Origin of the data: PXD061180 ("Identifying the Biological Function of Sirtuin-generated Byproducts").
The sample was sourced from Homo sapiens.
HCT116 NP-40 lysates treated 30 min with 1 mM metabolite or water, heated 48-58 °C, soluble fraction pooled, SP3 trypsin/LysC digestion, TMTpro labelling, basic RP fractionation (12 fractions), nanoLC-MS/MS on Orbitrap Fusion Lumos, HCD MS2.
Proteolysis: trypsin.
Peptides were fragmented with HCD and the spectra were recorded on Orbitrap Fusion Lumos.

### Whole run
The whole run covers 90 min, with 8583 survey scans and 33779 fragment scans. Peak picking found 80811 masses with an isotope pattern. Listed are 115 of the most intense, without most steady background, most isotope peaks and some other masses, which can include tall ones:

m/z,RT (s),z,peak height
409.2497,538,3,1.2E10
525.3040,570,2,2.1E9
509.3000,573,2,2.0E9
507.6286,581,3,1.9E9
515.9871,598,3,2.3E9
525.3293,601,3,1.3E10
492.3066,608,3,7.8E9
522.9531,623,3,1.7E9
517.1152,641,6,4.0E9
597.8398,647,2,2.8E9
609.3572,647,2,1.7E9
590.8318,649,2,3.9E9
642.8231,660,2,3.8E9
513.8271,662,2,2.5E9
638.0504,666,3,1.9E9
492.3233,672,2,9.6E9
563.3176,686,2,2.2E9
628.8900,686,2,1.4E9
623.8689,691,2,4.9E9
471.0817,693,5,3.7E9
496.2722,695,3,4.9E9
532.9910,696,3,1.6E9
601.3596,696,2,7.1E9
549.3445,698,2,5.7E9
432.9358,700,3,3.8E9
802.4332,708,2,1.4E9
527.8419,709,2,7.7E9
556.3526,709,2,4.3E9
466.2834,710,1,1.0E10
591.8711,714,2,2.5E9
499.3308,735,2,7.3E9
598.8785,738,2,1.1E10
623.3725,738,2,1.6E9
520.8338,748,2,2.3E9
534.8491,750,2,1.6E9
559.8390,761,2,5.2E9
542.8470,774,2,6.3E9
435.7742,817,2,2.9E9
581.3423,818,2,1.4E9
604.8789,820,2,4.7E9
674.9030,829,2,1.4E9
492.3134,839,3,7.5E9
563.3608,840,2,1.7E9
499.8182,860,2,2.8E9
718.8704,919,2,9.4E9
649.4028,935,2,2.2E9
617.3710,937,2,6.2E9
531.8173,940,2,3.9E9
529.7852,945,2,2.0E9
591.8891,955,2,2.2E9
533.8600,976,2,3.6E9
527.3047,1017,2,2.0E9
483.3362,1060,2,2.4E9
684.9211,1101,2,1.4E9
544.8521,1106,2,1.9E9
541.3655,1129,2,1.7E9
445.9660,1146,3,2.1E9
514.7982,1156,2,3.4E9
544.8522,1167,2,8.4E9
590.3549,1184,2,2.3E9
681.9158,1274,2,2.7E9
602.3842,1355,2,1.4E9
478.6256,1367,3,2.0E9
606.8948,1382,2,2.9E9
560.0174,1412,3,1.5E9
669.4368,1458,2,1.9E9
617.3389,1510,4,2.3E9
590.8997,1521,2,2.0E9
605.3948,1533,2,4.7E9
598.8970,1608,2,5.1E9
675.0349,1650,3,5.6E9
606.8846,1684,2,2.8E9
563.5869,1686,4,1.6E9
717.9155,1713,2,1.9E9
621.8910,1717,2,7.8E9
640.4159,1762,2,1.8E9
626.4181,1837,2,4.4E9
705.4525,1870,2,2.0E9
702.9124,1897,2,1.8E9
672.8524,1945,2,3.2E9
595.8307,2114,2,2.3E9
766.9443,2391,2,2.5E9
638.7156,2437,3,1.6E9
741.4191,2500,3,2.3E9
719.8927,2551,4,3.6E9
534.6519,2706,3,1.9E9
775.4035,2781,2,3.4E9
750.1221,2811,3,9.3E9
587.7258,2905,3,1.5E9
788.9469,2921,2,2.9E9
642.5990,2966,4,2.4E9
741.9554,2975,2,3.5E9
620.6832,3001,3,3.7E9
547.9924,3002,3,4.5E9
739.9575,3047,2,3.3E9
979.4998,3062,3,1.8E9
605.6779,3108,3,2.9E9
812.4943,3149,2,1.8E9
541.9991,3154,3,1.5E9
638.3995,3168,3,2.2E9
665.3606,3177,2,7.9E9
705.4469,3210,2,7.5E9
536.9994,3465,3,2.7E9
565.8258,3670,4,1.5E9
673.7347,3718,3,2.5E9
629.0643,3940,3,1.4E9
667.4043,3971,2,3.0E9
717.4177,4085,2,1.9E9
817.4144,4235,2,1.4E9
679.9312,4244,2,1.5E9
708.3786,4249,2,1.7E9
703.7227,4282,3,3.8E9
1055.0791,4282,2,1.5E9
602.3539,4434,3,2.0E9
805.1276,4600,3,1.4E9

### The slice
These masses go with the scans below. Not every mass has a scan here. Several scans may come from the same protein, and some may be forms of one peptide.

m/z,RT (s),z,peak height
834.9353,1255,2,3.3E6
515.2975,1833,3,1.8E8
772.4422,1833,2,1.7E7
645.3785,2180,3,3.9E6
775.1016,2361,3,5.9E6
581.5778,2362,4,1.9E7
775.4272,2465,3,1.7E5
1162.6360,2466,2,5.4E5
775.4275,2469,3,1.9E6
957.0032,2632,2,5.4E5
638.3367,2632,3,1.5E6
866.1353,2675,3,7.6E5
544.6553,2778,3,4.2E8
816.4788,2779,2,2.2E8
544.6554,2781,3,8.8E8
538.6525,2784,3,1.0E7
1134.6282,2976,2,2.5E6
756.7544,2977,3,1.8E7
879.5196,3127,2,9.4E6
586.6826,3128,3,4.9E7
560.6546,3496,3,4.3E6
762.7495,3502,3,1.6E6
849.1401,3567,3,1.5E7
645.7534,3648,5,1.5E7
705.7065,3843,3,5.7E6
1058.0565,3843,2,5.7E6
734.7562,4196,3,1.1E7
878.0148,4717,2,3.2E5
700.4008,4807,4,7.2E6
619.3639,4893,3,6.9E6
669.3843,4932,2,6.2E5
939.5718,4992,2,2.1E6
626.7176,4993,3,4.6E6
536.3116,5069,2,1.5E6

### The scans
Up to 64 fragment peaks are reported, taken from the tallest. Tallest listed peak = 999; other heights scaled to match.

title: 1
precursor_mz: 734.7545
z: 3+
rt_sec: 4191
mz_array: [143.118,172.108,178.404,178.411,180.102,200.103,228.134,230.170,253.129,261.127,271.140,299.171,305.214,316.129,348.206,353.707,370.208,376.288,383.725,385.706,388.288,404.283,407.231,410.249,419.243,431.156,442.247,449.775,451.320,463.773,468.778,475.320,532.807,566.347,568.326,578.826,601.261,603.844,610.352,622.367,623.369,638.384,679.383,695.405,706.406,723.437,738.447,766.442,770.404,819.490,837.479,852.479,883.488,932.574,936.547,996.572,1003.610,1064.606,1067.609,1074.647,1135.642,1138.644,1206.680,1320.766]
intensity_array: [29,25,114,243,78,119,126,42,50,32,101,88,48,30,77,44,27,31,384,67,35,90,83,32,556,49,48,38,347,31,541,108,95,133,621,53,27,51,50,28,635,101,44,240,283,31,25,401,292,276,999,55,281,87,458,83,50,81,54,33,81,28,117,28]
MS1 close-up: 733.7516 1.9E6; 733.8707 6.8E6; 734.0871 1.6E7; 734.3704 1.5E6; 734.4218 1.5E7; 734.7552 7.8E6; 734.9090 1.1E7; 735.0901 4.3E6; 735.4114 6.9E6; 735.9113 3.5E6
Matched peaks: int(QA-28) 172.108, int(QA) 200.103, int(VQ) 228.134, int(LM[Oxidation]) 261.127, int(QAA) 271.140, int(AVQ) 299.171, whole tag 305.214, y4-64(2+) 353.707, int(AAVQ) 370.208, a1 376.288, y4(2+) 385.706, b1 404.283, y5-64(2+) 410.249, y5(2+) 442.247, y1 451.320, b2 475.320, y2 566.347, y3 623.369, b3 638.384, b4 695.405, y4-64 706.406, a5 738.447, b5 766.442, y4 770.404, y5-64 819.490, b6 837.479, y5 883.488, y6-64 932.574, b7 936.547, y6 996.572, y7-64 1003.610, b8 1064.606, y7 1067.609, y8-64 1074.647, b9 1135.642, y8 1138.644, b10 1206.680
Possible sequences:
1. [TMTpro]-VAYGAAVQAAILM[Oxidation]GDK[TMTpro] - firm
Protein: Heat shock 70 kDa protein 1A (HSPA1A, P0DMV8) (or a close relative)

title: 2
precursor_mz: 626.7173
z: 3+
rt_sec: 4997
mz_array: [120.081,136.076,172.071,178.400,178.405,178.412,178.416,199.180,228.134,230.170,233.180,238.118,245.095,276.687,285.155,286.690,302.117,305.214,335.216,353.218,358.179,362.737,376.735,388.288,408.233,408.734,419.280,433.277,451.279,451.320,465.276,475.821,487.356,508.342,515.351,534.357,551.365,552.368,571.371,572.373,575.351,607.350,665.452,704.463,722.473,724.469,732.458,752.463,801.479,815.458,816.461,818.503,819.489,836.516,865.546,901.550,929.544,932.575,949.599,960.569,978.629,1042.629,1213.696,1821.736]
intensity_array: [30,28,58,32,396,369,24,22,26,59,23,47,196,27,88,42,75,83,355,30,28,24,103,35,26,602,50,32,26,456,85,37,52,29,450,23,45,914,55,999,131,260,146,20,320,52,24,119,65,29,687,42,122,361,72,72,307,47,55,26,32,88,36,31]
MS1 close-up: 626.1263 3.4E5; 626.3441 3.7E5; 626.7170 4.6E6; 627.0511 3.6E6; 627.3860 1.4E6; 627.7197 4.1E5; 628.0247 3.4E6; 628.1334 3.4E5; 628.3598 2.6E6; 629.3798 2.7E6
Matched peaks: int(NG) 172.071, int(LN) 228.134, int(PM[Oxidation]) 245.095, y2(2+) 276.687, int(LNG) 285.155, int(GPM[Oxidation]) 302.117, whole tag 305.214, int(PM[Oxidation]L) 358.179, y1 451.320, a2 487.356, b2 515.351, y2-18 534.357, y2 552.368, b3 572.373, y3 665.452, y4-18 704.463, y4 722.473, b5-64 752.463, b5 816.461, y5-18 818.503, y5-17 819.489, y5 836.516, b6-64 865.546, a6 901.550, b6 929.544, y6-17 932.575, y6 949.599, b7-64 978.629, b7 1042.629, b9 1213.696
Possible sequences:
1. [TMTpro]-PLGPM[Oxidation]LLNGLTK[TMTpro] - firm
Protein: Proteasome adapter and scaffold protein ECM29 (ECPAS, Q5VYK3)

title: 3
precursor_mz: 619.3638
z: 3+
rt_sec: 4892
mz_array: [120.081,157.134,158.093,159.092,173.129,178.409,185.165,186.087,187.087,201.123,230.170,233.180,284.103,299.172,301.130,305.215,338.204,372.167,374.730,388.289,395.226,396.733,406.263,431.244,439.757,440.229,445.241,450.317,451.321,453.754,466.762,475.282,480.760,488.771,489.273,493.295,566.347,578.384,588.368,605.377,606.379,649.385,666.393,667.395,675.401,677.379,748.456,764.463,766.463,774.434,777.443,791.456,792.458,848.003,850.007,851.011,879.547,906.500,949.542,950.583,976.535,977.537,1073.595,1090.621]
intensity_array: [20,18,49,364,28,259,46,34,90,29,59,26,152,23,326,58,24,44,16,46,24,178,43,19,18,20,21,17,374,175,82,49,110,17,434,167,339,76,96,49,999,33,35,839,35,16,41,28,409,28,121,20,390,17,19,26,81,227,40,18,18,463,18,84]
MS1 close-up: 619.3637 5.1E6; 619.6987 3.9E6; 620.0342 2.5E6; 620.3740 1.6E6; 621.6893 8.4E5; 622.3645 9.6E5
Matched peaks: int(NA-28) 158.093, imm W 159.092, int(SI-28) 173.129, int(NA) 186.087, int(SI) 201.123, int(NAL) 299.172, int(WN) 301.130, whole tag 305.215, int(WNA) 372.167, y4-18(2+) 374.730, b1 406.263, y1 451.321, b2-18 475.282, b2 493.295, y2 566.347, a3 578.384, b3-18 588.368, b3 606.379, y3-18 649.385, y3 667.395, y4-18 748.456, a4 764.463, y4 766.463, b4 792.458, y5 879.547, b5 906.500, a6 949.542, y6 950.583, b6 977.537, b7-17 1073.595, b7 1090.621
Possible sequences:
1. [TMTpro]-TSIWNALVTDK[TMTpro] - firm
Protein: Proteasome adapter and scaffold protein ECM29 (ECPAS, Q5VYK3)

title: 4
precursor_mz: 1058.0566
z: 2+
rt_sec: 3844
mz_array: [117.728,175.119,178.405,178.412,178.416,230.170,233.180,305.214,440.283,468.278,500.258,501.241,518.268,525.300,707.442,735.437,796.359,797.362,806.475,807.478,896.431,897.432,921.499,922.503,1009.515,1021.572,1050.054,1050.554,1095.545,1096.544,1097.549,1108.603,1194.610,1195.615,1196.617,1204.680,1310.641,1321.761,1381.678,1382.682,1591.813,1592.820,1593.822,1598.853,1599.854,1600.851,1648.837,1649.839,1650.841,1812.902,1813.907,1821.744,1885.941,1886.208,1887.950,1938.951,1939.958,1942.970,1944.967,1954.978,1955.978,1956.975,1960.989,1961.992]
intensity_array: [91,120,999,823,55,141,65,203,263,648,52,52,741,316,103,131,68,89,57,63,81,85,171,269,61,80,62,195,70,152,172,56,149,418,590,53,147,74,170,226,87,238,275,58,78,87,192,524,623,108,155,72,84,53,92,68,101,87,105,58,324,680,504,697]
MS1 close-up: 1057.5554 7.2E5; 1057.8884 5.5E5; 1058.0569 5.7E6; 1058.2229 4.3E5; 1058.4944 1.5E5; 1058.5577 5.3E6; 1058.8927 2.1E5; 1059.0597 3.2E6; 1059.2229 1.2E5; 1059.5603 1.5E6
Matched peaks: y1 175.119, whole tag 305.214, a1 440.283, b1 468.278, y4-18 500.258, y4-17 501.241, y4 518.268, b2 525.300, a4 707.442, b4 735.437, y6 796.359, b5 806.475, b6 921.499, y9 1095.545, y10 1194.610
Possible sequences:
1. [TMTpro]-YGPIADVSIVYDQQSR - firm
Protein: Transformer-2 protein homolog beta (TRA2B, P62995)

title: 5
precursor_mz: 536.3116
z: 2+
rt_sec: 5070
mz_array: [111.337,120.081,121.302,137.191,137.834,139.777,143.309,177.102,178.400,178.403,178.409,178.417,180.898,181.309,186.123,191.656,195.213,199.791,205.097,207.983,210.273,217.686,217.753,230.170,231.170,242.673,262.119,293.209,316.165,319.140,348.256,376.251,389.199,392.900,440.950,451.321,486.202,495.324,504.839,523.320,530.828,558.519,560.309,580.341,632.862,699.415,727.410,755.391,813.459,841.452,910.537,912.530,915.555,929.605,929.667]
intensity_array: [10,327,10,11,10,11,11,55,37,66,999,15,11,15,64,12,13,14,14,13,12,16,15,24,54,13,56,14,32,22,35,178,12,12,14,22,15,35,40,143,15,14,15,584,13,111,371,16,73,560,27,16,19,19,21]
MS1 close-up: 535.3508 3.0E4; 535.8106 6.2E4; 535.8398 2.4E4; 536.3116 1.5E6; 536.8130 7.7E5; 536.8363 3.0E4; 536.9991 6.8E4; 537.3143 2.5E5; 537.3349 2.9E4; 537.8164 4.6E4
Matched peaks: imm F 120.081, int(FG-28) 177.102, int(FG) 205.097, y2 231.170, int(FN) 262.119, int(GFN) 319.140, a1 348.256, b1 376.251, a2 495.324, b2 523.320, b3 580.341, a4 699.415, b4 727.410, a5 813.459, b5 841.452
Possible sequences:
1. [TMTpro]-AFGFNVI - tentative
2. [TMTpro]-AFGFNVL - speculative
Leucine and isoleucine cannot be told apart here.
Protein: Proteasome adapter and scaffold protein ECM29 (ECPAS, Q5VYK3) (or a close relative)

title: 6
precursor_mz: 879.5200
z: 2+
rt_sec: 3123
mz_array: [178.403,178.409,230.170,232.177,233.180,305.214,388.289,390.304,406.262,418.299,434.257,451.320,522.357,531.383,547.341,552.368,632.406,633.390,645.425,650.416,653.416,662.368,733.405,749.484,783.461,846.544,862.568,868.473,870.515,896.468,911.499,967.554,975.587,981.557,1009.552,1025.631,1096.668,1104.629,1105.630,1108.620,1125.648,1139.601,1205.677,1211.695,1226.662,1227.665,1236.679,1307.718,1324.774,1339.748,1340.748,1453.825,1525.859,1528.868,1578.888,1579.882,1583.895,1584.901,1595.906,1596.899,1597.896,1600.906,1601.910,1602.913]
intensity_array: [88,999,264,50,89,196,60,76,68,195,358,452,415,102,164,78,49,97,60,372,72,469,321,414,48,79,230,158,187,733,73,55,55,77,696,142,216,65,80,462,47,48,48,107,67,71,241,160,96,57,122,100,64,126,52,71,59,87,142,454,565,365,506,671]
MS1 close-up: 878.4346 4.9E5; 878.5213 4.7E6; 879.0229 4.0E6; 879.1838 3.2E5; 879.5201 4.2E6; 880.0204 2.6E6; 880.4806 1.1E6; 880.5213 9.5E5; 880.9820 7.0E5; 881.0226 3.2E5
Matched peaks: whole tag 305.214, a1 406.262, b1 434.257, y1 451.320, y2 522.357, b2 547.341, y3-18 632.406, y3-17 633.390, y3 650.416, b3 662.368, b4 733.405, y4 749.484, y5 862.568, a5 868.473, parent-18(2+) 870.515, b5 896.468, a6 981.557, b6 1009.552, y6 1025.631, y7 1096.668, b7 1108.620, y8 1211.695, b8 1236.679, b9 1307.718, y9 1324.774
Possible sequences:
1. [TMTpro]-EIDAYIVQAK[TMTpro] - firm
Protein: Receptor expression-enhancing protein 4 (REEP4, Q9H6H4)

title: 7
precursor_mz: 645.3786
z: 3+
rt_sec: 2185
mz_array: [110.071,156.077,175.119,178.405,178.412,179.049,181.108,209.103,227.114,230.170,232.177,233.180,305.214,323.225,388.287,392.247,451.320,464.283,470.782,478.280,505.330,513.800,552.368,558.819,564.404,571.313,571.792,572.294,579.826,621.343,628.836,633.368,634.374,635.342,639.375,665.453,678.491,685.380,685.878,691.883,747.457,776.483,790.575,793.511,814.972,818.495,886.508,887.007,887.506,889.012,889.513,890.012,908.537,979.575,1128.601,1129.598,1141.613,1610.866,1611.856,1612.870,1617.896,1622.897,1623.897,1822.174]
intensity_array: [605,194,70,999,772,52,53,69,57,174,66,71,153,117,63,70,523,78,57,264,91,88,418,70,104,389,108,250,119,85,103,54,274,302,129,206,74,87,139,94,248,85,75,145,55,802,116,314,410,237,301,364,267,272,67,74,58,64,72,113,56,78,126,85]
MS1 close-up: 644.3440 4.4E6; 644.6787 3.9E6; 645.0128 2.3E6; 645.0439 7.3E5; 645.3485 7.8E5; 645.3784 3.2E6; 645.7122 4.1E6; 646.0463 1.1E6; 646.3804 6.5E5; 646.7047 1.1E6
Matched peaks: imm H 110.071, int(AH-28) 181.108, int(AH) 209.103, whole tag 305.214, b1 392.247, y1 451.320, b6(2+) 478.280, b2 505.330, b7(2+) 513.800, y2 552.368, y7(2+) 558.819, b8(2+) 571.313, b3 634.374, b9(2+) 635.342, parent-18(3+) 639.375, y3 665.453, b10(2+) 691.883, b4 747.457, y4-17 776.483, y4 793.511, b5 818.495, y5 908.537, y6 979.575, b8 1141.613
Possible sequences:
1. [TMTpro]-SLELAHADQLTK[TMTpro] - firm
Protein: Ankyrin repeat domain-containing protein 17 (ANKRD17, O75179)

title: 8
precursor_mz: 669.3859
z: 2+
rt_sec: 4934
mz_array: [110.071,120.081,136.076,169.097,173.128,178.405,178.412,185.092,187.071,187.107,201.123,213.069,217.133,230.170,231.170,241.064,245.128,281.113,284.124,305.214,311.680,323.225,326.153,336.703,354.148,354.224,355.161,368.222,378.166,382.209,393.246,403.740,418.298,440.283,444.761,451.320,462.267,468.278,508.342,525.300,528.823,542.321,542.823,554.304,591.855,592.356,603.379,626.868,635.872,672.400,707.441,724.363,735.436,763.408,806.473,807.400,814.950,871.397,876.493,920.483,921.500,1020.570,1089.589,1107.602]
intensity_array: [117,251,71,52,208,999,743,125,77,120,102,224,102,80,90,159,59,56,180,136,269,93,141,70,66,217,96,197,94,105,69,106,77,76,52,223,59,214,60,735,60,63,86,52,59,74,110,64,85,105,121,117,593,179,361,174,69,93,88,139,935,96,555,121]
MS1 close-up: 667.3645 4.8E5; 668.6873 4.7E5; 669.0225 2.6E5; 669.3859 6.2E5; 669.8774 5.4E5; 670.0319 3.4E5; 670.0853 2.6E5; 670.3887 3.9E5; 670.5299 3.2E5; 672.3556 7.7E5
Compared with scan 4, the neutral mass is about 777.34 Da lighter. The peaks in common include that scan's b1, b2, b4, b5 and b6.
Matched peaks: imm Y 136.076, y2 231.170, whole tag 305.214, a1 440.283, b1 468.278, b2 525.300, a4 707.441, b4 735.436, b5 806.473, b6 921.500, b7 1020.570, b8-18 1089.589, b8 1107.602
Possible sequences:
1. [TMTpro]-YGPIADVSIV - firm
Protein: Transformer-2 protein homolog beta (TRA2B, P62995)

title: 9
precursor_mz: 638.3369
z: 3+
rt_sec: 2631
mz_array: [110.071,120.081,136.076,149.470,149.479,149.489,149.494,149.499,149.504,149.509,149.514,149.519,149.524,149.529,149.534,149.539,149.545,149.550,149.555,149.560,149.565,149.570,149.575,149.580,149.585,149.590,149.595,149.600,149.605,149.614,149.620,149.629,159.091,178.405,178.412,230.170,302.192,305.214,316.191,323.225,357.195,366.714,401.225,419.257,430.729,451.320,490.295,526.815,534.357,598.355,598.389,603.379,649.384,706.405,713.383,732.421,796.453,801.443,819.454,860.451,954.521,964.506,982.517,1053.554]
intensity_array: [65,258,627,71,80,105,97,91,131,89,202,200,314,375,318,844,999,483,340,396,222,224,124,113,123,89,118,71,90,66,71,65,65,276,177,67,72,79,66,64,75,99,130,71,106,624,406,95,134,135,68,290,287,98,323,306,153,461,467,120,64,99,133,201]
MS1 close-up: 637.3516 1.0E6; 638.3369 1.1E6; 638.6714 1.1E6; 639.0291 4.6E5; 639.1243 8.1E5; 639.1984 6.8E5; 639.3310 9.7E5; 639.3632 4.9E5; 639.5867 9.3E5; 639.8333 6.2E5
Matched peaks: imm F 120.081, imm Y 136.076, whole tag 305.214, y3(2+) 357.195, b1 419.257, y4(2+) 430.729, y1 451.320, b2 490.295, y2-64 534.357, y2 598.355, b3 603.379, y3-64 649.384, y3 713.383, b4 732.421, y4-64 796.453, b5-18 801.443, b5 819.454, y4 860.451, a6 954.521, b6-18 964.506, b6 982.517, b7 1053.554
Possible sequences:
1. [TMTpro]-NALESYAFN[Deamidated]M[Oxidation]K[TMTpro] - firm
Protein: Heat shock 70 kDa protein 1A (HSPA1A, P0DMV8) (or a close relative)

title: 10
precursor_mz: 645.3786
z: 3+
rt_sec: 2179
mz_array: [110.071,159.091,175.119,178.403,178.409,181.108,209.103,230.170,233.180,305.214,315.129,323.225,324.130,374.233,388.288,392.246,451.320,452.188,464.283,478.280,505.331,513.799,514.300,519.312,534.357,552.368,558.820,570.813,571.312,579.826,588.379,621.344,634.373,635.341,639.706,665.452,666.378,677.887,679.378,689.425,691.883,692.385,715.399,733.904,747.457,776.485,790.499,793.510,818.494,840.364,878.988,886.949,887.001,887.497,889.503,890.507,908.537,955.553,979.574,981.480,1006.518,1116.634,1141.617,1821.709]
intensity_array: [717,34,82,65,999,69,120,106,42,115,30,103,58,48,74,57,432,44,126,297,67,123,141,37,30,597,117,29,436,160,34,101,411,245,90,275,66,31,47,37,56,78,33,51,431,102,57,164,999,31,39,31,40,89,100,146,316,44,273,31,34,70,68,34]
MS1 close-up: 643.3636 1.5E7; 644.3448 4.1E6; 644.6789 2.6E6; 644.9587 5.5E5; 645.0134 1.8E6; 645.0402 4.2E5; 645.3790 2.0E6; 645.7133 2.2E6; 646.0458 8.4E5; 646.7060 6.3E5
Same precursor as scan 7 and at about the same time. Shared peaks include that scan's b10(2+), y1, y2, y3, y4, y5, y6 and y7(2+).
Matched peaks: imm H 110.071, int(AH-28) 181.108, int(AH) 209.103, whole tag 305.214, int(ADQ) 315.129, int(HAD) 324.130, b1 392.246, y1 451.320, int(HADQ) 452.188, b6(2+) 478.280, b2 505.331, b7(2+) 513.799, b7(2+) iso1 514.300, y2-18 534.357, y2 552.368, y7(2+) 558.820, b8(2+) 571.312, b3 634.373, b9(2+) 635.341, parent-17(3+) 639.706, y3 665.452, b10(2+) 691.883, b10(2+) iso1 692.385, y10(2+) 715.399, b4 747.457, y4-17 776.485, a5 790.499, y4 793.510, b5 818.494, y5 908.537, b6 955.553, y6 979.574, y7 1116.634, b8 1141.617
Possible sequences:
1. [TMTpro]-SLELAHADQLTK[TMTpro] - firm
Protein: Ankyrin repeat domain-containing protein 17 (ANKRD17, O75179)

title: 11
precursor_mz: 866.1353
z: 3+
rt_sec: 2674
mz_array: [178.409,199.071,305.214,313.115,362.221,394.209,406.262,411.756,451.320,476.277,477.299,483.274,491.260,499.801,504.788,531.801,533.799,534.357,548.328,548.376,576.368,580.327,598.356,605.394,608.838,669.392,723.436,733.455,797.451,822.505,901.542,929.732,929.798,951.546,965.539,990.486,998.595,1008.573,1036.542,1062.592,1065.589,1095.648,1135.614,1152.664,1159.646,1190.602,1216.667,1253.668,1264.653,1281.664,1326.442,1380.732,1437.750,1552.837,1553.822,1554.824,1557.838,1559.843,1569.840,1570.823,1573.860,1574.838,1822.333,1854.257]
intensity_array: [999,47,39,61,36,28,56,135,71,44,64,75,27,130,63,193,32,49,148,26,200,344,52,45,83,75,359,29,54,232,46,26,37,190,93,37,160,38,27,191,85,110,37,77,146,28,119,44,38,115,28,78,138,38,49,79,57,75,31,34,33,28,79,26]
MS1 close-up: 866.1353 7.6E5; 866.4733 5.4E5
Matched peaks: whole tag 305.214, int(PPAQ) 394.209, b1 406.262, y1 451.320, b2 477.299, y6(2+) 483.274, int(PPPAQ) 491.260, y7-64(2+) 499.801, y7(2+) 531.801, y2-64 534.357, y8-64(2+) 548.328, a3 548.376, b3 576.368, y8(2+) 580.327, y2 598.356, y3-64 605.394, y9(2+) 608.838, y3 669.392, b4 723.436, y4-64 733.455, y4 797.451, b5 822.505, y6-64 901.542, b6 951.546, y6 965.539, y7-64 998.595, b7 1008.573, y7 1062.592, b8 1065.589, y8-64 1095.648, y9-64 1152.664, y8 1159.646, y9 1216.667, a10 1253.668, b10 1281.664, b11 1380.732, b12 1437.750, y13-18 1570.823
Possible sequences:
1. [TMTpro]-TAVFVEGGSEVGPPPAQAM[Oxidation]K[TMTpro] - firm
Protein: BBSome complex member BBS1 (BBS1, Q8NFJ9)

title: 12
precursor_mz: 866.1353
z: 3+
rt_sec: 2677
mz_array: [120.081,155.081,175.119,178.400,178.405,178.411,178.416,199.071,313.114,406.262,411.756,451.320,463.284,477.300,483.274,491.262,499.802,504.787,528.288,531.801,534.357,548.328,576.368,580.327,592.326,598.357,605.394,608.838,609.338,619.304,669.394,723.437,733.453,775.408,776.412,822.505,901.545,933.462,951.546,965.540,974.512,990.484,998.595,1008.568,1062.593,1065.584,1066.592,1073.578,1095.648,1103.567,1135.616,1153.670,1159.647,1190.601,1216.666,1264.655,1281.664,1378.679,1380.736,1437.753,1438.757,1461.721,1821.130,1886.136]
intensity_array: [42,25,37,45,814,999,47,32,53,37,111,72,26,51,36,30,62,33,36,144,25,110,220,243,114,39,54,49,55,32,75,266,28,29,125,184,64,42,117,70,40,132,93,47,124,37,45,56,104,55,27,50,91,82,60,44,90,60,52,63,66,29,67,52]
Same precursor as scan 11 and at about the same time. The peaks in common include that scan's y6, y6(2+), y7, y7(2+), y8, y8(2+), y9 and y9(2+).
Matched peaks: imm F 120.081, b1 406.262, y1 451.320, b2 477.300, y6(2+) 483.274, int(PPPAQ) 491.262, y7-64(2+) 499.802, y7(2+) 531.801, y2-64 534.357, y8-64(2+) 548.328, b3 576.368, y8(2+) 580.327, y2 598.357, y3-64 605.394, y9(2+) 608.838, y9(2+) iso1 609.338, y3 669.394, b4 723.437, y4-64 733.453, b5 822.505, y6-64 901.545, b6 951.546, y6 965.540, y7-64 998.595, b7 1008.568, y7 1062.593, b8 1065.584, b8 iso1 1066.592, y8-64 1095.648, y8 1159.647, y9 1216.666, b10 1281.664, b11 1380.736, b12 1437.753, b12 iso1 1438.757
Possible sequences:
1. [TMTpro]-TAVFVEGGSEVGPPPAQAM[Oxidation]K[TMTpro] - firm
Protein: BBSome complex member BBS1 (BBS1, Q8NFJ9)

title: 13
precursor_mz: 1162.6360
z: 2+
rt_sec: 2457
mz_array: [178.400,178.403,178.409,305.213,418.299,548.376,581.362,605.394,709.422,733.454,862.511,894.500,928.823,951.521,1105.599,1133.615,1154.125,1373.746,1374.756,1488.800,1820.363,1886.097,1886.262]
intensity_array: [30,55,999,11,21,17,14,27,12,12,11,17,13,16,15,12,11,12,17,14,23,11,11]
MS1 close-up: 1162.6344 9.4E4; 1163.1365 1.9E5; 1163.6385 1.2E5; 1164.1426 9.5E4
Matched peaks: whole tag 305.213, b1 418.299, y2 548.376, b2 581.362, y3 605.394, b3 709.422, y4 733.454, b6 894.500, b7 951.521, b9 1105.599, parent-17(2+) 1154.125, y12 1373.746, y12 iso1 1374.756
Possible sequences:
1. [TMTpro]-LYQGAGGPGPGGFGAQGPK[TMTpro] - good
Protein: Heat shock 70 kDa protein 1A (HSPA1A, P0DMV8)

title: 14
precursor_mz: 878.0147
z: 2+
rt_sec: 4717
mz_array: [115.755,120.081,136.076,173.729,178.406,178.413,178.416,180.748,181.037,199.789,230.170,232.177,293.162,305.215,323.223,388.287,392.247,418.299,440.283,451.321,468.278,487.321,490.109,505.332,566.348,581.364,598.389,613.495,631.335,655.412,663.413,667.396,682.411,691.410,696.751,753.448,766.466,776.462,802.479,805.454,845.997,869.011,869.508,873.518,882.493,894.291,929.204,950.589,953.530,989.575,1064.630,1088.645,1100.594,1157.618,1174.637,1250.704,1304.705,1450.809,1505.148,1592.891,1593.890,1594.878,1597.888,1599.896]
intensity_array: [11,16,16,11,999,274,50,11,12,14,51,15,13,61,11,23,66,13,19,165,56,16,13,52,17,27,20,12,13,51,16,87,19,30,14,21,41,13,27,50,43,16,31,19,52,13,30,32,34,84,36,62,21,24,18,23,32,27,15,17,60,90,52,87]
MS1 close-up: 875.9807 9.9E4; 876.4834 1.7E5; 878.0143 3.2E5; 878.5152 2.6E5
Compared with scan 3, this peptide measures about 101.05 Da lighter. Shared peaks include that scan's y1, y2, y3, y4 and y6. Shifted by that mass: that scan's b2 to 392.247 (b1 here), b3 to 505.332 (b2 here), b4 to 691.410 (b3 here), b5 to 805.454 (b4 here), b7 to 989.575 (b6 here).
Matched peaks: whole tag 305.215, b1 392.247, y1 451.321, b2-18 487.321, b2 505.332, y2 566.348, a3 663.413, y3 667.396, b3 691.410, y4 766.466, b4 805.454, parent-18(2+) 869.011, parent-17(2+) 869.508, y6 950.589, b6 989.575, y7 1064.630, b7 1088.645, y8 1250.704
Possible sequences:
1. [TMTpro]-SIWNALVTDK[TMTpro] - firm
Protein: Proteasome adapter and scaffold protein ECM29 (ECPAS, Q5VYK3)

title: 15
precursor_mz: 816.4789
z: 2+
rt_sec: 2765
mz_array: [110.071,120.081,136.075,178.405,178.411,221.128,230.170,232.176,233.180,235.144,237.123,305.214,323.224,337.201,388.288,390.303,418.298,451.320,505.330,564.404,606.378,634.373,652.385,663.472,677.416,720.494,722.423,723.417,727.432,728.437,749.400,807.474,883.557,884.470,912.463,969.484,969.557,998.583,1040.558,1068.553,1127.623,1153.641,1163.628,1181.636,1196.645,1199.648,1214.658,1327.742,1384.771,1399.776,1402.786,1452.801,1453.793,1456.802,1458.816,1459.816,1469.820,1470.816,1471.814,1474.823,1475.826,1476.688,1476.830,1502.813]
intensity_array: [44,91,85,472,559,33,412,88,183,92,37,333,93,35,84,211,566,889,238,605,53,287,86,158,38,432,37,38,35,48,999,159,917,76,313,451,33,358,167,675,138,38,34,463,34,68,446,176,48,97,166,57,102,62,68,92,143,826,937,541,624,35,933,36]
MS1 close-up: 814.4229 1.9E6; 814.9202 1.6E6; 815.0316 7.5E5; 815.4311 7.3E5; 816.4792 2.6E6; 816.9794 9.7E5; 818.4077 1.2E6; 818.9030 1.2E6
Matched peaks: imm Y 136.075, whole tag 305.214, a1 390.303, b1 418.298, y1 451.320, b2 505.330, y2 564.404, a3 606.378, b3 634.373, y3 663.472, y4 720.494, b4 749.400, parent-18(2+) 807.474, y5 883.557, a5 884.470, b5 912.463, b6 969.484, y6 998.583, a7 1040.558, b7 1068.553, y7 1127.623, a8 1153.641, b8-18 1163.628, b8 1181.636, y8-18 1196.645, y8 1214.658
Possible sequences:
1. [TMTpro]-LSEDYGVLK[TMTpro] - firm
Protein: Peroxiredoxin-2 (PRDX2, P32119)

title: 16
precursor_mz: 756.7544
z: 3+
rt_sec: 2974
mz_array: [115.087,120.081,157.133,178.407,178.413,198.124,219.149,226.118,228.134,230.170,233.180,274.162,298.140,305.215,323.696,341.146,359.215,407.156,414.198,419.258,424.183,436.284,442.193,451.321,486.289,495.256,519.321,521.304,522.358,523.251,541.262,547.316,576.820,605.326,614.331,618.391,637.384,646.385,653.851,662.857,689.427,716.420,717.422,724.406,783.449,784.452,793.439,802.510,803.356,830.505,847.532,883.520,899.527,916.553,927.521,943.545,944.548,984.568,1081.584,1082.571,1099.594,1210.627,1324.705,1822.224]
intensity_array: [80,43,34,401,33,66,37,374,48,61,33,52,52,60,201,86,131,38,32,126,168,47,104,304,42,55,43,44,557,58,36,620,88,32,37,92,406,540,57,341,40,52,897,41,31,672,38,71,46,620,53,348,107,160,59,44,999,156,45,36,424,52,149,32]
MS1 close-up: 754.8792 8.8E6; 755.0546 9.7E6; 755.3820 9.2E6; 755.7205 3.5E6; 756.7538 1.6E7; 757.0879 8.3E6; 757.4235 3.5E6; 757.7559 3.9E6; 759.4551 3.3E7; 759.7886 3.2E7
Matched peaks: imm F 120.081, int(PQ-28) 198.124, int(PQ) 226.118, int(QV) 228.134, whole tag 305.215, int(PQN[Deamidated]) 341.146, b1 419.258, int(PQN[Deamidated]T) 442.193, y1 451.321, a2 519.321, y2 522.358, int(PQN[Deamidated]TV) 541.262, b2 547.316, y8-18(2+) 605.326, y8(2+) 614.331, a3 618.391, y3 637.384, b3 646.385, y9-18(2+) 653.851, y9(2+) 662.857, a4 689.427, b4 717.422, y4 784.452, a5 802.510, b5 830.505, y5 883.520, a6 916.553, b6-17 927.521, b6 944.548, y6 984.568, y7-18 1081.584, y7-17 1082.571, y7 1099.594, y8-17 1210.627, y9 1324.705
Possible sequences:
1. [TMTpro]-NQVALNPQN[Deamidated]TVFDAK[TMTpro] - firm
Protein: Heat shock 70 kDa protein 1A (HSPA1A, P0DMV8)

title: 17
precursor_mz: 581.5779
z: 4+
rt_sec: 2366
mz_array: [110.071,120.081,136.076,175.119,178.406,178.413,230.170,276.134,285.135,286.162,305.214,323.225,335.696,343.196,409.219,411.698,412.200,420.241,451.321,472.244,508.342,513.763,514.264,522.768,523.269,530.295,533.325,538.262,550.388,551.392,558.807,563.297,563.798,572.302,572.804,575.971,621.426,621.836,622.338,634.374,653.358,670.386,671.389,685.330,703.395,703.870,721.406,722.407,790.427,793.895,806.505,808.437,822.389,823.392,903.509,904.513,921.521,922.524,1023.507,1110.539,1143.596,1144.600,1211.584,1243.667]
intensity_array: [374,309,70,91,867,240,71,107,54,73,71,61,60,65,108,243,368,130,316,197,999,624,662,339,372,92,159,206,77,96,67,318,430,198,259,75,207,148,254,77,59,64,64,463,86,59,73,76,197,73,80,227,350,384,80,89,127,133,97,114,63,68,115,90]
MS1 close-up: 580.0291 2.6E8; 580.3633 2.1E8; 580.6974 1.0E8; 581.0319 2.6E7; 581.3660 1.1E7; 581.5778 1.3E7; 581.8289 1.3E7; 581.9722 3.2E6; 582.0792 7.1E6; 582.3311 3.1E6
Matched peaks: imm H 110.071, imm F 120.081, b2(2+) 286.162, whole tag 305.214, b3(2+) 335.696, y1 451.321, b6(2+) 472.244, y2 508.342, b7-18(2+) 513.763, b7-18(2+) iso1 514.264, b7(2+) 522.768, b7(2+) iso1 523.269, b8-18(2+) 563.297, b8-18(2+) iso1 563.798, b8(2+) 572.302, b8(2+) iso1 572.804, y3 621.426, b9(2+) 621.836, b3 670.386, y6 806.505, b8 1143.596, b8 iso1 1144.600
Possible sequences:
1. [TMTpro]-HEVSGETVVFQGGALGK[TMTpro] - firm
Protein: Proteasome adapter and scaffold protein ECM29 (ECPAS, Q5VYK3)

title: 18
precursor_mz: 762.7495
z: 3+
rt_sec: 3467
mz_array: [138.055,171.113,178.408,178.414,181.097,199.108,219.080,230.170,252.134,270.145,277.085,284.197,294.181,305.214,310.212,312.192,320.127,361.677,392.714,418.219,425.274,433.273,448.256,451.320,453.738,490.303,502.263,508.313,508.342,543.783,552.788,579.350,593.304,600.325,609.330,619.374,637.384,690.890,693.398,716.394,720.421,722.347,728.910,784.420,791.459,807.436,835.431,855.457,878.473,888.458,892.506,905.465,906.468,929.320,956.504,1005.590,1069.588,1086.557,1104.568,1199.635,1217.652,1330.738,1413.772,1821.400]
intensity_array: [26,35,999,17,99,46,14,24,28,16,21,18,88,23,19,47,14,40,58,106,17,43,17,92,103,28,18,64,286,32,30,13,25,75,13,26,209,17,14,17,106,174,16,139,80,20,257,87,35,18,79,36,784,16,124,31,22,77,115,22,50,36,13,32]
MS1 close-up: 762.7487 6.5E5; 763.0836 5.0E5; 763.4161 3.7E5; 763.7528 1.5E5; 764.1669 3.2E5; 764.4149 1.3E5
Matched peaks: int(PT-28) 171.113, int(PT-18) 181.097, int(PT) 199.108, int(AM[Oxidation]) 219.080, int(APT-18) 252.134, int(APT) 270.145, int(M[Oxidation]E) 277.085, int(PTL-18) 294.181, whole tag 305.214, int(PTL) 312.192, int(TAM[Oxidation]) 320.127, y4(2+) 392.714, int(PTLL) 425.274, b1 433.273, y1 451.320, y2 508.342, b2 593.304, y3-18 619.374, y3 637.384, y10(2+) 690.890, y4-64 720.421, b3 722.347, y4 784.420, y5-64 791.459, a4 807.436, b4 835.431, y5 855.457, a5 878.473, b5-18 888.458, y6-64 892.506, b5 906.468, y6 956.504, y7-64 1005.590, y7 1069.588, b7-18 1086.557, b7 1104.568, b8-18 1199.635, b8 1217.652, b9 1330.738, b10-18 1413.772
Possible sequences:
1. [TMTpro]-QC[Carbamidomethyl]ELAPTLLTAM[Oxidation]EGK[TMTpro] - firm
Protein: Proteasome adapter and scaffold protein ECM29 (ECPAS, Q5VYK3)

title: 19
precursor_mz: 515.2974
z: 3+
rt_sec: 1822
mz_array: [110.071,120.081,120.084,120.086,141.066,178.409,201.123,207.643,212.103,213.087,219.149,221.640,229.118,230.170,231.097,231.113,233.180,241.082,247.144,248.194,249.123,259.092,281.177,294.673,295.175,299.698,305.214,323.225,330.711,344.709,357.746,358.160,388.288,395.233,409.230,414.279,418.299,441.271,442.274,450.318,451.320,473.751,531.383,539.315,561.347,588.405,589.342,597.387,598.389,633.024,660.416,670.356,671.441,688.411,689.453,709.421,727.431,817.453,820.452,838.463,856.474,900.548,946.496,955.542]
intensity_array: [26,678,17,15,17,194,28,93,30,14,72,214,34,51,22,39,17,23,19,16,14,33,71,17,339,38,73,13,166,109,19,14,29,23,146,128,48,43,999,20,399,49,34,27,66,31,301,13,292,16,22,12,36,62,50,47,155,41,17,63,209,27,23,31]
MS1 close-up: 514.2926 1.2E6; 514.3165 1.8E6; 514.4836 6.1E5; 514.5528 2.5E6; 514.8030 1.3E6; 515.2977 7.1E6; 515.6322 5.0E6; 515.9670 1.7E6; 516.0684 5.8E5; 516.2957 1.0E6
Matched peaks: imm H 110.071, imm F 120.081, int(VE-28) 201.123, int(FV-28) 219.149, b1(2+) 221.640, int(VE) 229.118, int(EE-28) 231.097, int(EE-18) 241.082, int(FV) 247.144, int(EE) 259.092, b2(2+) 295.175, y2(2+) 299.698, whole tag 305.214, b3(2+) 344.709, int(VEE) 358.160, b4(2+) 409.230, a1 414.279, b1 442.274, y1 451.320, b5(2+) 473.751, a2 561.347, b2 589.342, y2 598.389, a3 660.416, b3 688.411, y3-18 709.421, y3 727.431, b4 817.453, y4-18 838.463, y4 856.474, b5 946.496, y5 955.542
Possible sequences:
1. [TMTpro]-HFVEEFK[TMTpro] - firm
Protein: Heat shock 70 kDa protein 1A (HSPA1A, P0DMV8) (or a close relative)

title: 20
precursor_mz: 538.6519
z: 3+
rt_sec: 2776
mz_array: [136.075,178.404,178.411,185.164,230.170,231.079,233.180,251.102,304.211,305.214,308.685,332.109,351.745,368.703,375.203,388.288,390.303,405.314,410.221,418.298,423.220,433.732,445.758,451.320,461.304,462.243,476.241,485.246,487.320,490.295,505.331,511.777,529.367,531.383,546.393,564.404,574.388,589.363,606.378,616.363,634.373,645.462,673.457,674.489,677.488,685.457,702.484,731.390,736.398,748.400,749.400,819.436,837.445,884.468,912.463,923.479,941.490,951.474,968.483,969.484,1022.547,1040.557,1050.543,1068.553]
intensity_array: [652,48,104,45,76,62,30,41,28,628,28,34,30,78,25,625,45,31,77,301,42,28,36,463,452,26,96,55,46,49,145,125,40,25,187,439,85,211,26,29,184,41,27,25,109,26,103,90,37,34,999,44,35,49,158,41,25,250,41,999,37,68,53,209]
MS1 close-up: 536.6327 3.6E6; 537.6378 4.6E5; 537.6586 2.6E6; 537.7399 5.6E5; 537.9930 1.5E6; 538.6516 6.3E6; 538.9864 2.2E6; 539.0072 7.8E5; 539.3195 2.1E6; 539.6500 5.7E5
Matched peaks: none made
Possible sequences: no reliable match

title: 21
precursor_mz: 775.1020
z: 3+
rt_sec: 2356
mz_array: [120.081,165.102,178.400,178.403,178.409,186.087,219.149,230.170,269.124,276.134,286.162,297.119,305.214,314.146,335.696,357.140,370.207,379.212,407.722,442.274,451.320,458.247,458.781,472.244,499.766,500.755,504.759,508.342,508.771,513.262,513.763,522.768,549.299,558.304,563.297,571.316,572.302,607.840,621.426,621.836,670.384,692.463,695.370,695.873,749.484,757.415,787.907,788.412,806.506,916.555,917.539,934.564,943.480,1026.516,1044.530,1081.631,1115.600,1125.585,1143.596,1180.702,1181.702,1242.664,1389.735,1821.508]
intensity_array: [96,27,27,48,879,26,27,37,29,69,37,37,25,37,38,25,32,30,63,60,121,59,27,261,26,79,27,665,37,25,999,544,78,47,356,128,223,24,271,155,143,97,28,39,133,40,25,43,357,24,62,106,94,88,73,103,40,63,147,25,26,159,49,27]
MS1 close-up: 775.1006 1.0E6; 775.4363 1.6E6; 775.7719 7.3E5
Same neutral mass as scan 17, at another charge and at about the same time. Recurring here: that scan's b7(2+), b8, b8(2+), b9(2+), y1, y2, y3 and y6.
Matched peaks: imm F 120.081, int(QG) 186.087, int(FQ) 276.134, b2(2+) 286.162, whole tag 305.214, int(QGGA) 314.146, b3(2+) 335.696, b4-18(2+) 370.207, b4(2+) 379.212, b5(2+) 407.722, b1 442.274, y1 451.320, b6(2+) 472.244, y2 508.342, b7-18(2+) 513.763, b7(2+) 522.768, b8-18(2+) 563.297, b2 571.316, b8(2+) 572.302, y3 621.426, b9(2+) 621.836, b3 670.384, y4 692.463, b10(2+) 695.370, b10(2+) iso1 695.873, y5 749.484, b4 757.415, b12(2+) 787.907, b12(2+) iso1 788.412, y6 806.506, y7-17 917.539, y7 934.564, b6 943.480, b7-18 1026.516, b7 1044.530, y8 1081.631, a8 1115.600, b8-18 1125.585, b8 1143.596, y9 1180.702, y9 iso1 1181.702, b9 1242.664, b10 1389.735
Possible sequences:
1. [TMTpro]-HEVSGETVVFQGGALGK[TMTpro] - firm
Protein: Proteasome adapter and scaffold protein ECM29 (ECPAS, Q5VYK3)

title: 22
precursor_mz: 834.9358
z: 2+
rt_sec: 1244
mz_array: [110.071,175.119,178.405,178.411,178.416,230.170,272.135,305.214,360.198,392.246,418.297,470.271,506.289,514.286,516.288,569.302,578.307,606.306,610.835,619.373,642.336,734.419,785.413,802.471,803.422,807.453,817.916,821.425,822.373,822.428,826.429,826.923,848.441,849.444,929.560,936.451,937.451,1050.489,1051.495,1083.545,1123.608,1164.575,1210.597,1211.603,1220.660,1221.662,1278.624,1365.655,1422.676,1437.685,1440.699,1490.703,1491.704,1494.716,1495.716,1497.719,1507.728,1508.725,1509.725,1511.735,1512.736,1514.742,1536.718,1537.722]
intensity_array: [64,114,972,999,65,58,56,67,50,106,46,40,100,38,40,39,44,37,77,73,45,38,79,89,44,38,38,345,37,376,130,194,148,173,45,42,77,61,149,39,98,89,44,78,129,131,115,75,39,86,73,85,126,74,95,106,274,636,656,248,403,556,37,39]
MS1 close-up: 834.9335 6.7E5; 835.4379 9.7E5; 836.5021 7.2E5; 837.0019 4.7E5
Matched peaks: y1 175.119, y2-17 272.135, whole tag 305.214, y3 360.198, b1 392.246, b2 506.289, y5 516.288, b3 619.373, y8-18 803.422, y8 821.425, b5 848.441, y9 936.451, y10 1050.489, b9 1210.597
Possible sequences:
1. [TMTpro]-SNINDFSAGVANR - good
Protein: Glutamine synthetase (GLUL, P15104)

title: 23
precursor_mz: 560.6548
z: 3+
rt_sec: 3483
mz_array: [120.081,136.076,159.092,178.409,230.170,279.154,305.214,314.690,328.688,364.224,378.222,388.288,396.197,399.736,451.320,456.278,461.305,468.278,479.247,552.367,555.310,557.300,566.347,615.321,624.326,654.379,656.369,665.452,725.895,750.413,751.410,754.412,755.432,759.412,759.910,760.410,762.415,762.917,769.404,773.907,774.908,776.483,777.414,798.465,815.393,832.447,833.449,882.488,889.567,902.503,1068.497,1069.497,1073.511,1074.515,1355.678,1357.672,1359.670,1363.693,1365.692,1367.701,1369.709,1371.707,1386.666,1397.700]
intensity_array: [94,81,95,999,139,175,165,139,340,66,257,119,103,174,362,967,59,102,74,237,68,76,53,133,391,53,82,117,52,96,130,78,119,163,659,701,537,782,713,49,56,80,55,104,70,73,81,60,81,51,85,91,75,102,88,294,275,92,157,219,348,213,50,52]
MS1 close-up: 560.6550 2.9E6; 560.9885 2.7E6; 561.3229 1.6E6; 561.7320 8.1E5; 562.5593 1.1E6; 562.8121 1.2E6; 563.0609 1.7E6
Matched peaks: imm Y 136.076, whole tag 305.214, y4(2+) 399.736, y1 451.320, y5(2+) 456.278, b1 468.278, b2 555.310, b3 654.379, b4 769.404, y4 798.465, b5 882.488
Possible sequences:
1. [TMTpro]-YSVDIPLDK[TMTpro], carrying a sodium ion in place of a proton (+21.982 Da) at an undetermined site - good
Protein: Large ribosomal subunit protein eL27 (RPL27, P61353)

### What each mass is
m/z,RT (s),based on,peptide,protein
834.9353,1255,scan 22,[TMTpro]-SNINDFSAGVANR,GLUL
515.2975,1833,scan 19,[TMTpro]-HFVEEFK[TMTpro],HSPA1A (or a close relative)
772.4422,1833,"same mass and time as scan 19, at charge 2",[TMTpro]-HFVEEFK[TMTpro],HSPA1A (or a close relative)
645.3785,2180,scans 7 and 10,[TMTpro]-SLELAHADQLTK[TMTpro],ANKRD17
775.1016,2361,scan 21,[TMTpro]-HEVSGETVVFQGGALGK[TMTpro],ECPAS
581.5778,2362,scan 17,[TMTpro]-HEVSGETVVFQGGALGK[TMTpro],ECPAS
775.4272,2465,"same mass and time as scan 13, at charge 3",[TMTpro]-LYQGAGGPGPGGFGAQGPK[TMTpro],HSPA1A
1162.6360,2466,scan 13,[TMTpro]-LYQGAGGPGPGGFGAQGPK[TMTpro],HSPA1A
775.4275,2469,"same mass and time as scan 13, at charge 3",[TMTpro]-LYQGAGGPGPGGFGAQGPK[TMTpro],HSPA1A
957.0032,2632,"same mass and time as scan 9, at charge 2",[TMTpro]-NALESYAFN[Deamidated]M[Oxidation]K[TMTpro],HSPA1A (or a close relative)
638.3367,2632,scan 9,[TMTpro]-NALESYAFN[Deamidated]M[Oxidation]K[TMTpro],HSPA1A (or a close relative)
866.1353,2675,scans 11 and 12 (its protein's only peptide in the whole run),[TMTpro]-TAVFVEGGSEVGPPPAQAM[Oxidation]K[TMTpro],BBS1 (rests on one peptide)
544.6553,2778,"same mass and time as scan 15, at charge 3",[TMTpro]-LSEDYGVLK[TMTpro],PRDX2
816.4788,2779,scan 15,[TMTpro]-LSEDYGVLK[TMTpro],PRDX2
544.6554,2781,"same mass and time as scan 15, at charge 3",[TMTpro]-LSEDYGVLK[TMTpro],PRDX2
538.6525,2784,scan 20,no label,-
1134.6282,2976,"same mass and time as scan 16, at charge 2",[TMTpro]-NQVALNPQN[Deamidated]TVFDAK[TMTpro],HSPA1A
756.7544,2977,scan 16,[TMTpro]-NQVALNPQN[Deamidated]TVFDAK[TMTpro],HSPA1A
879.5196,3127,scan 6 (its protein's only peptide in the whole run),[TMTpro]-EIDAYIVQAK[TMTpro],REEP4 (rests on one peptide)
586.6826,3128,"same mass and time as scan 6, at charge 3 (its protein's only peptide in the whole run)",[TMTpro]-EIDAYIVQAK[TMTpro],REEP4 (rests on one peptide)
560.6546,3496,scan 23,[TMTpro]-YSVDIPLDK[TMTpro] with a sodium ion in place of a proton (+21.982 Da) (unlocalised),RPL27
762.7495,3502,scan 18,[TMTpro]-QC[Carbamidomethyl]ELAPTLLTAM[Oxidation]EGK[TMTpro],ECPAS
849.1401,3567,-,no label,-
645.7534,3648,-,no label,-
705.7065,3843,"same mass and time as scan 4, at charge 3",[TMTpro]-YGPIADVSIVYDQQSR,TRA2B
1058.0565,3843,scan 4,[TMTpro]-YGPIADVSIVYDQQSR,TRA2B
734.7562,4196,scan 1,[TMTpro]-VAYGAAVQAAILM[Oxidation]GDK[TMTpro],HSPA1A (or a close relative)
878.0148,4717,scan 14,[TMTpro]-SIWNALVTDK[TMTpro],ECPAS
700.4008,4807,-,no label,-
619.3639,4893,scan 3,[TMTpro]-TSIWNALVTDK[TMTpro],ECPAS
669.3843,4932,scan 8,[TMTpro]-YGPIADVSIV,TRA2B
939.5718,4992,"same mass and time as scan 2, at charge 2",[TMTpro]-PLGPM[Oxidation]LLNGLTK[TMTpro],ECPAS
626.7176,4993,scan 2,[TMTpro]-PLGPM[Oxidation]LLNGLTK[TMTpro],ECPAS
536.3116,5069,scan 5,[TMTpro]-AFGFNVI (I or L uncertain),ECPAS (or a close relative)

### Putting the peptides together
- Scans 1, 9, 13, 16 and 19: 5 peptides of Heat shock 70 kDa protein 1A (HSPA1A, P0DMV8). These scans cover residues 57-71, 240-246, 369-384, 540-550 and 610-628 of its 641 residues. 3 of the peptides could also come from a close relative.
- Scans 2, 3, 5, 14, 17, 18 and 21: 6 peptides of Proteasome adapter and scaffold protein ECM29 (ECPAS, Q5VYK3). These scans cover residues 115-129, 393-404, 1040-1056, 1102-1108 and 1143-1153 of its 1845 residues. 1 of the peptides could also come from a close relative.
- Scans 4 and 8: 2 peptides of Transformer-2 protein homolog beta (TRA2B, P62995). These scans cover residues 141-156 of its 288 residues.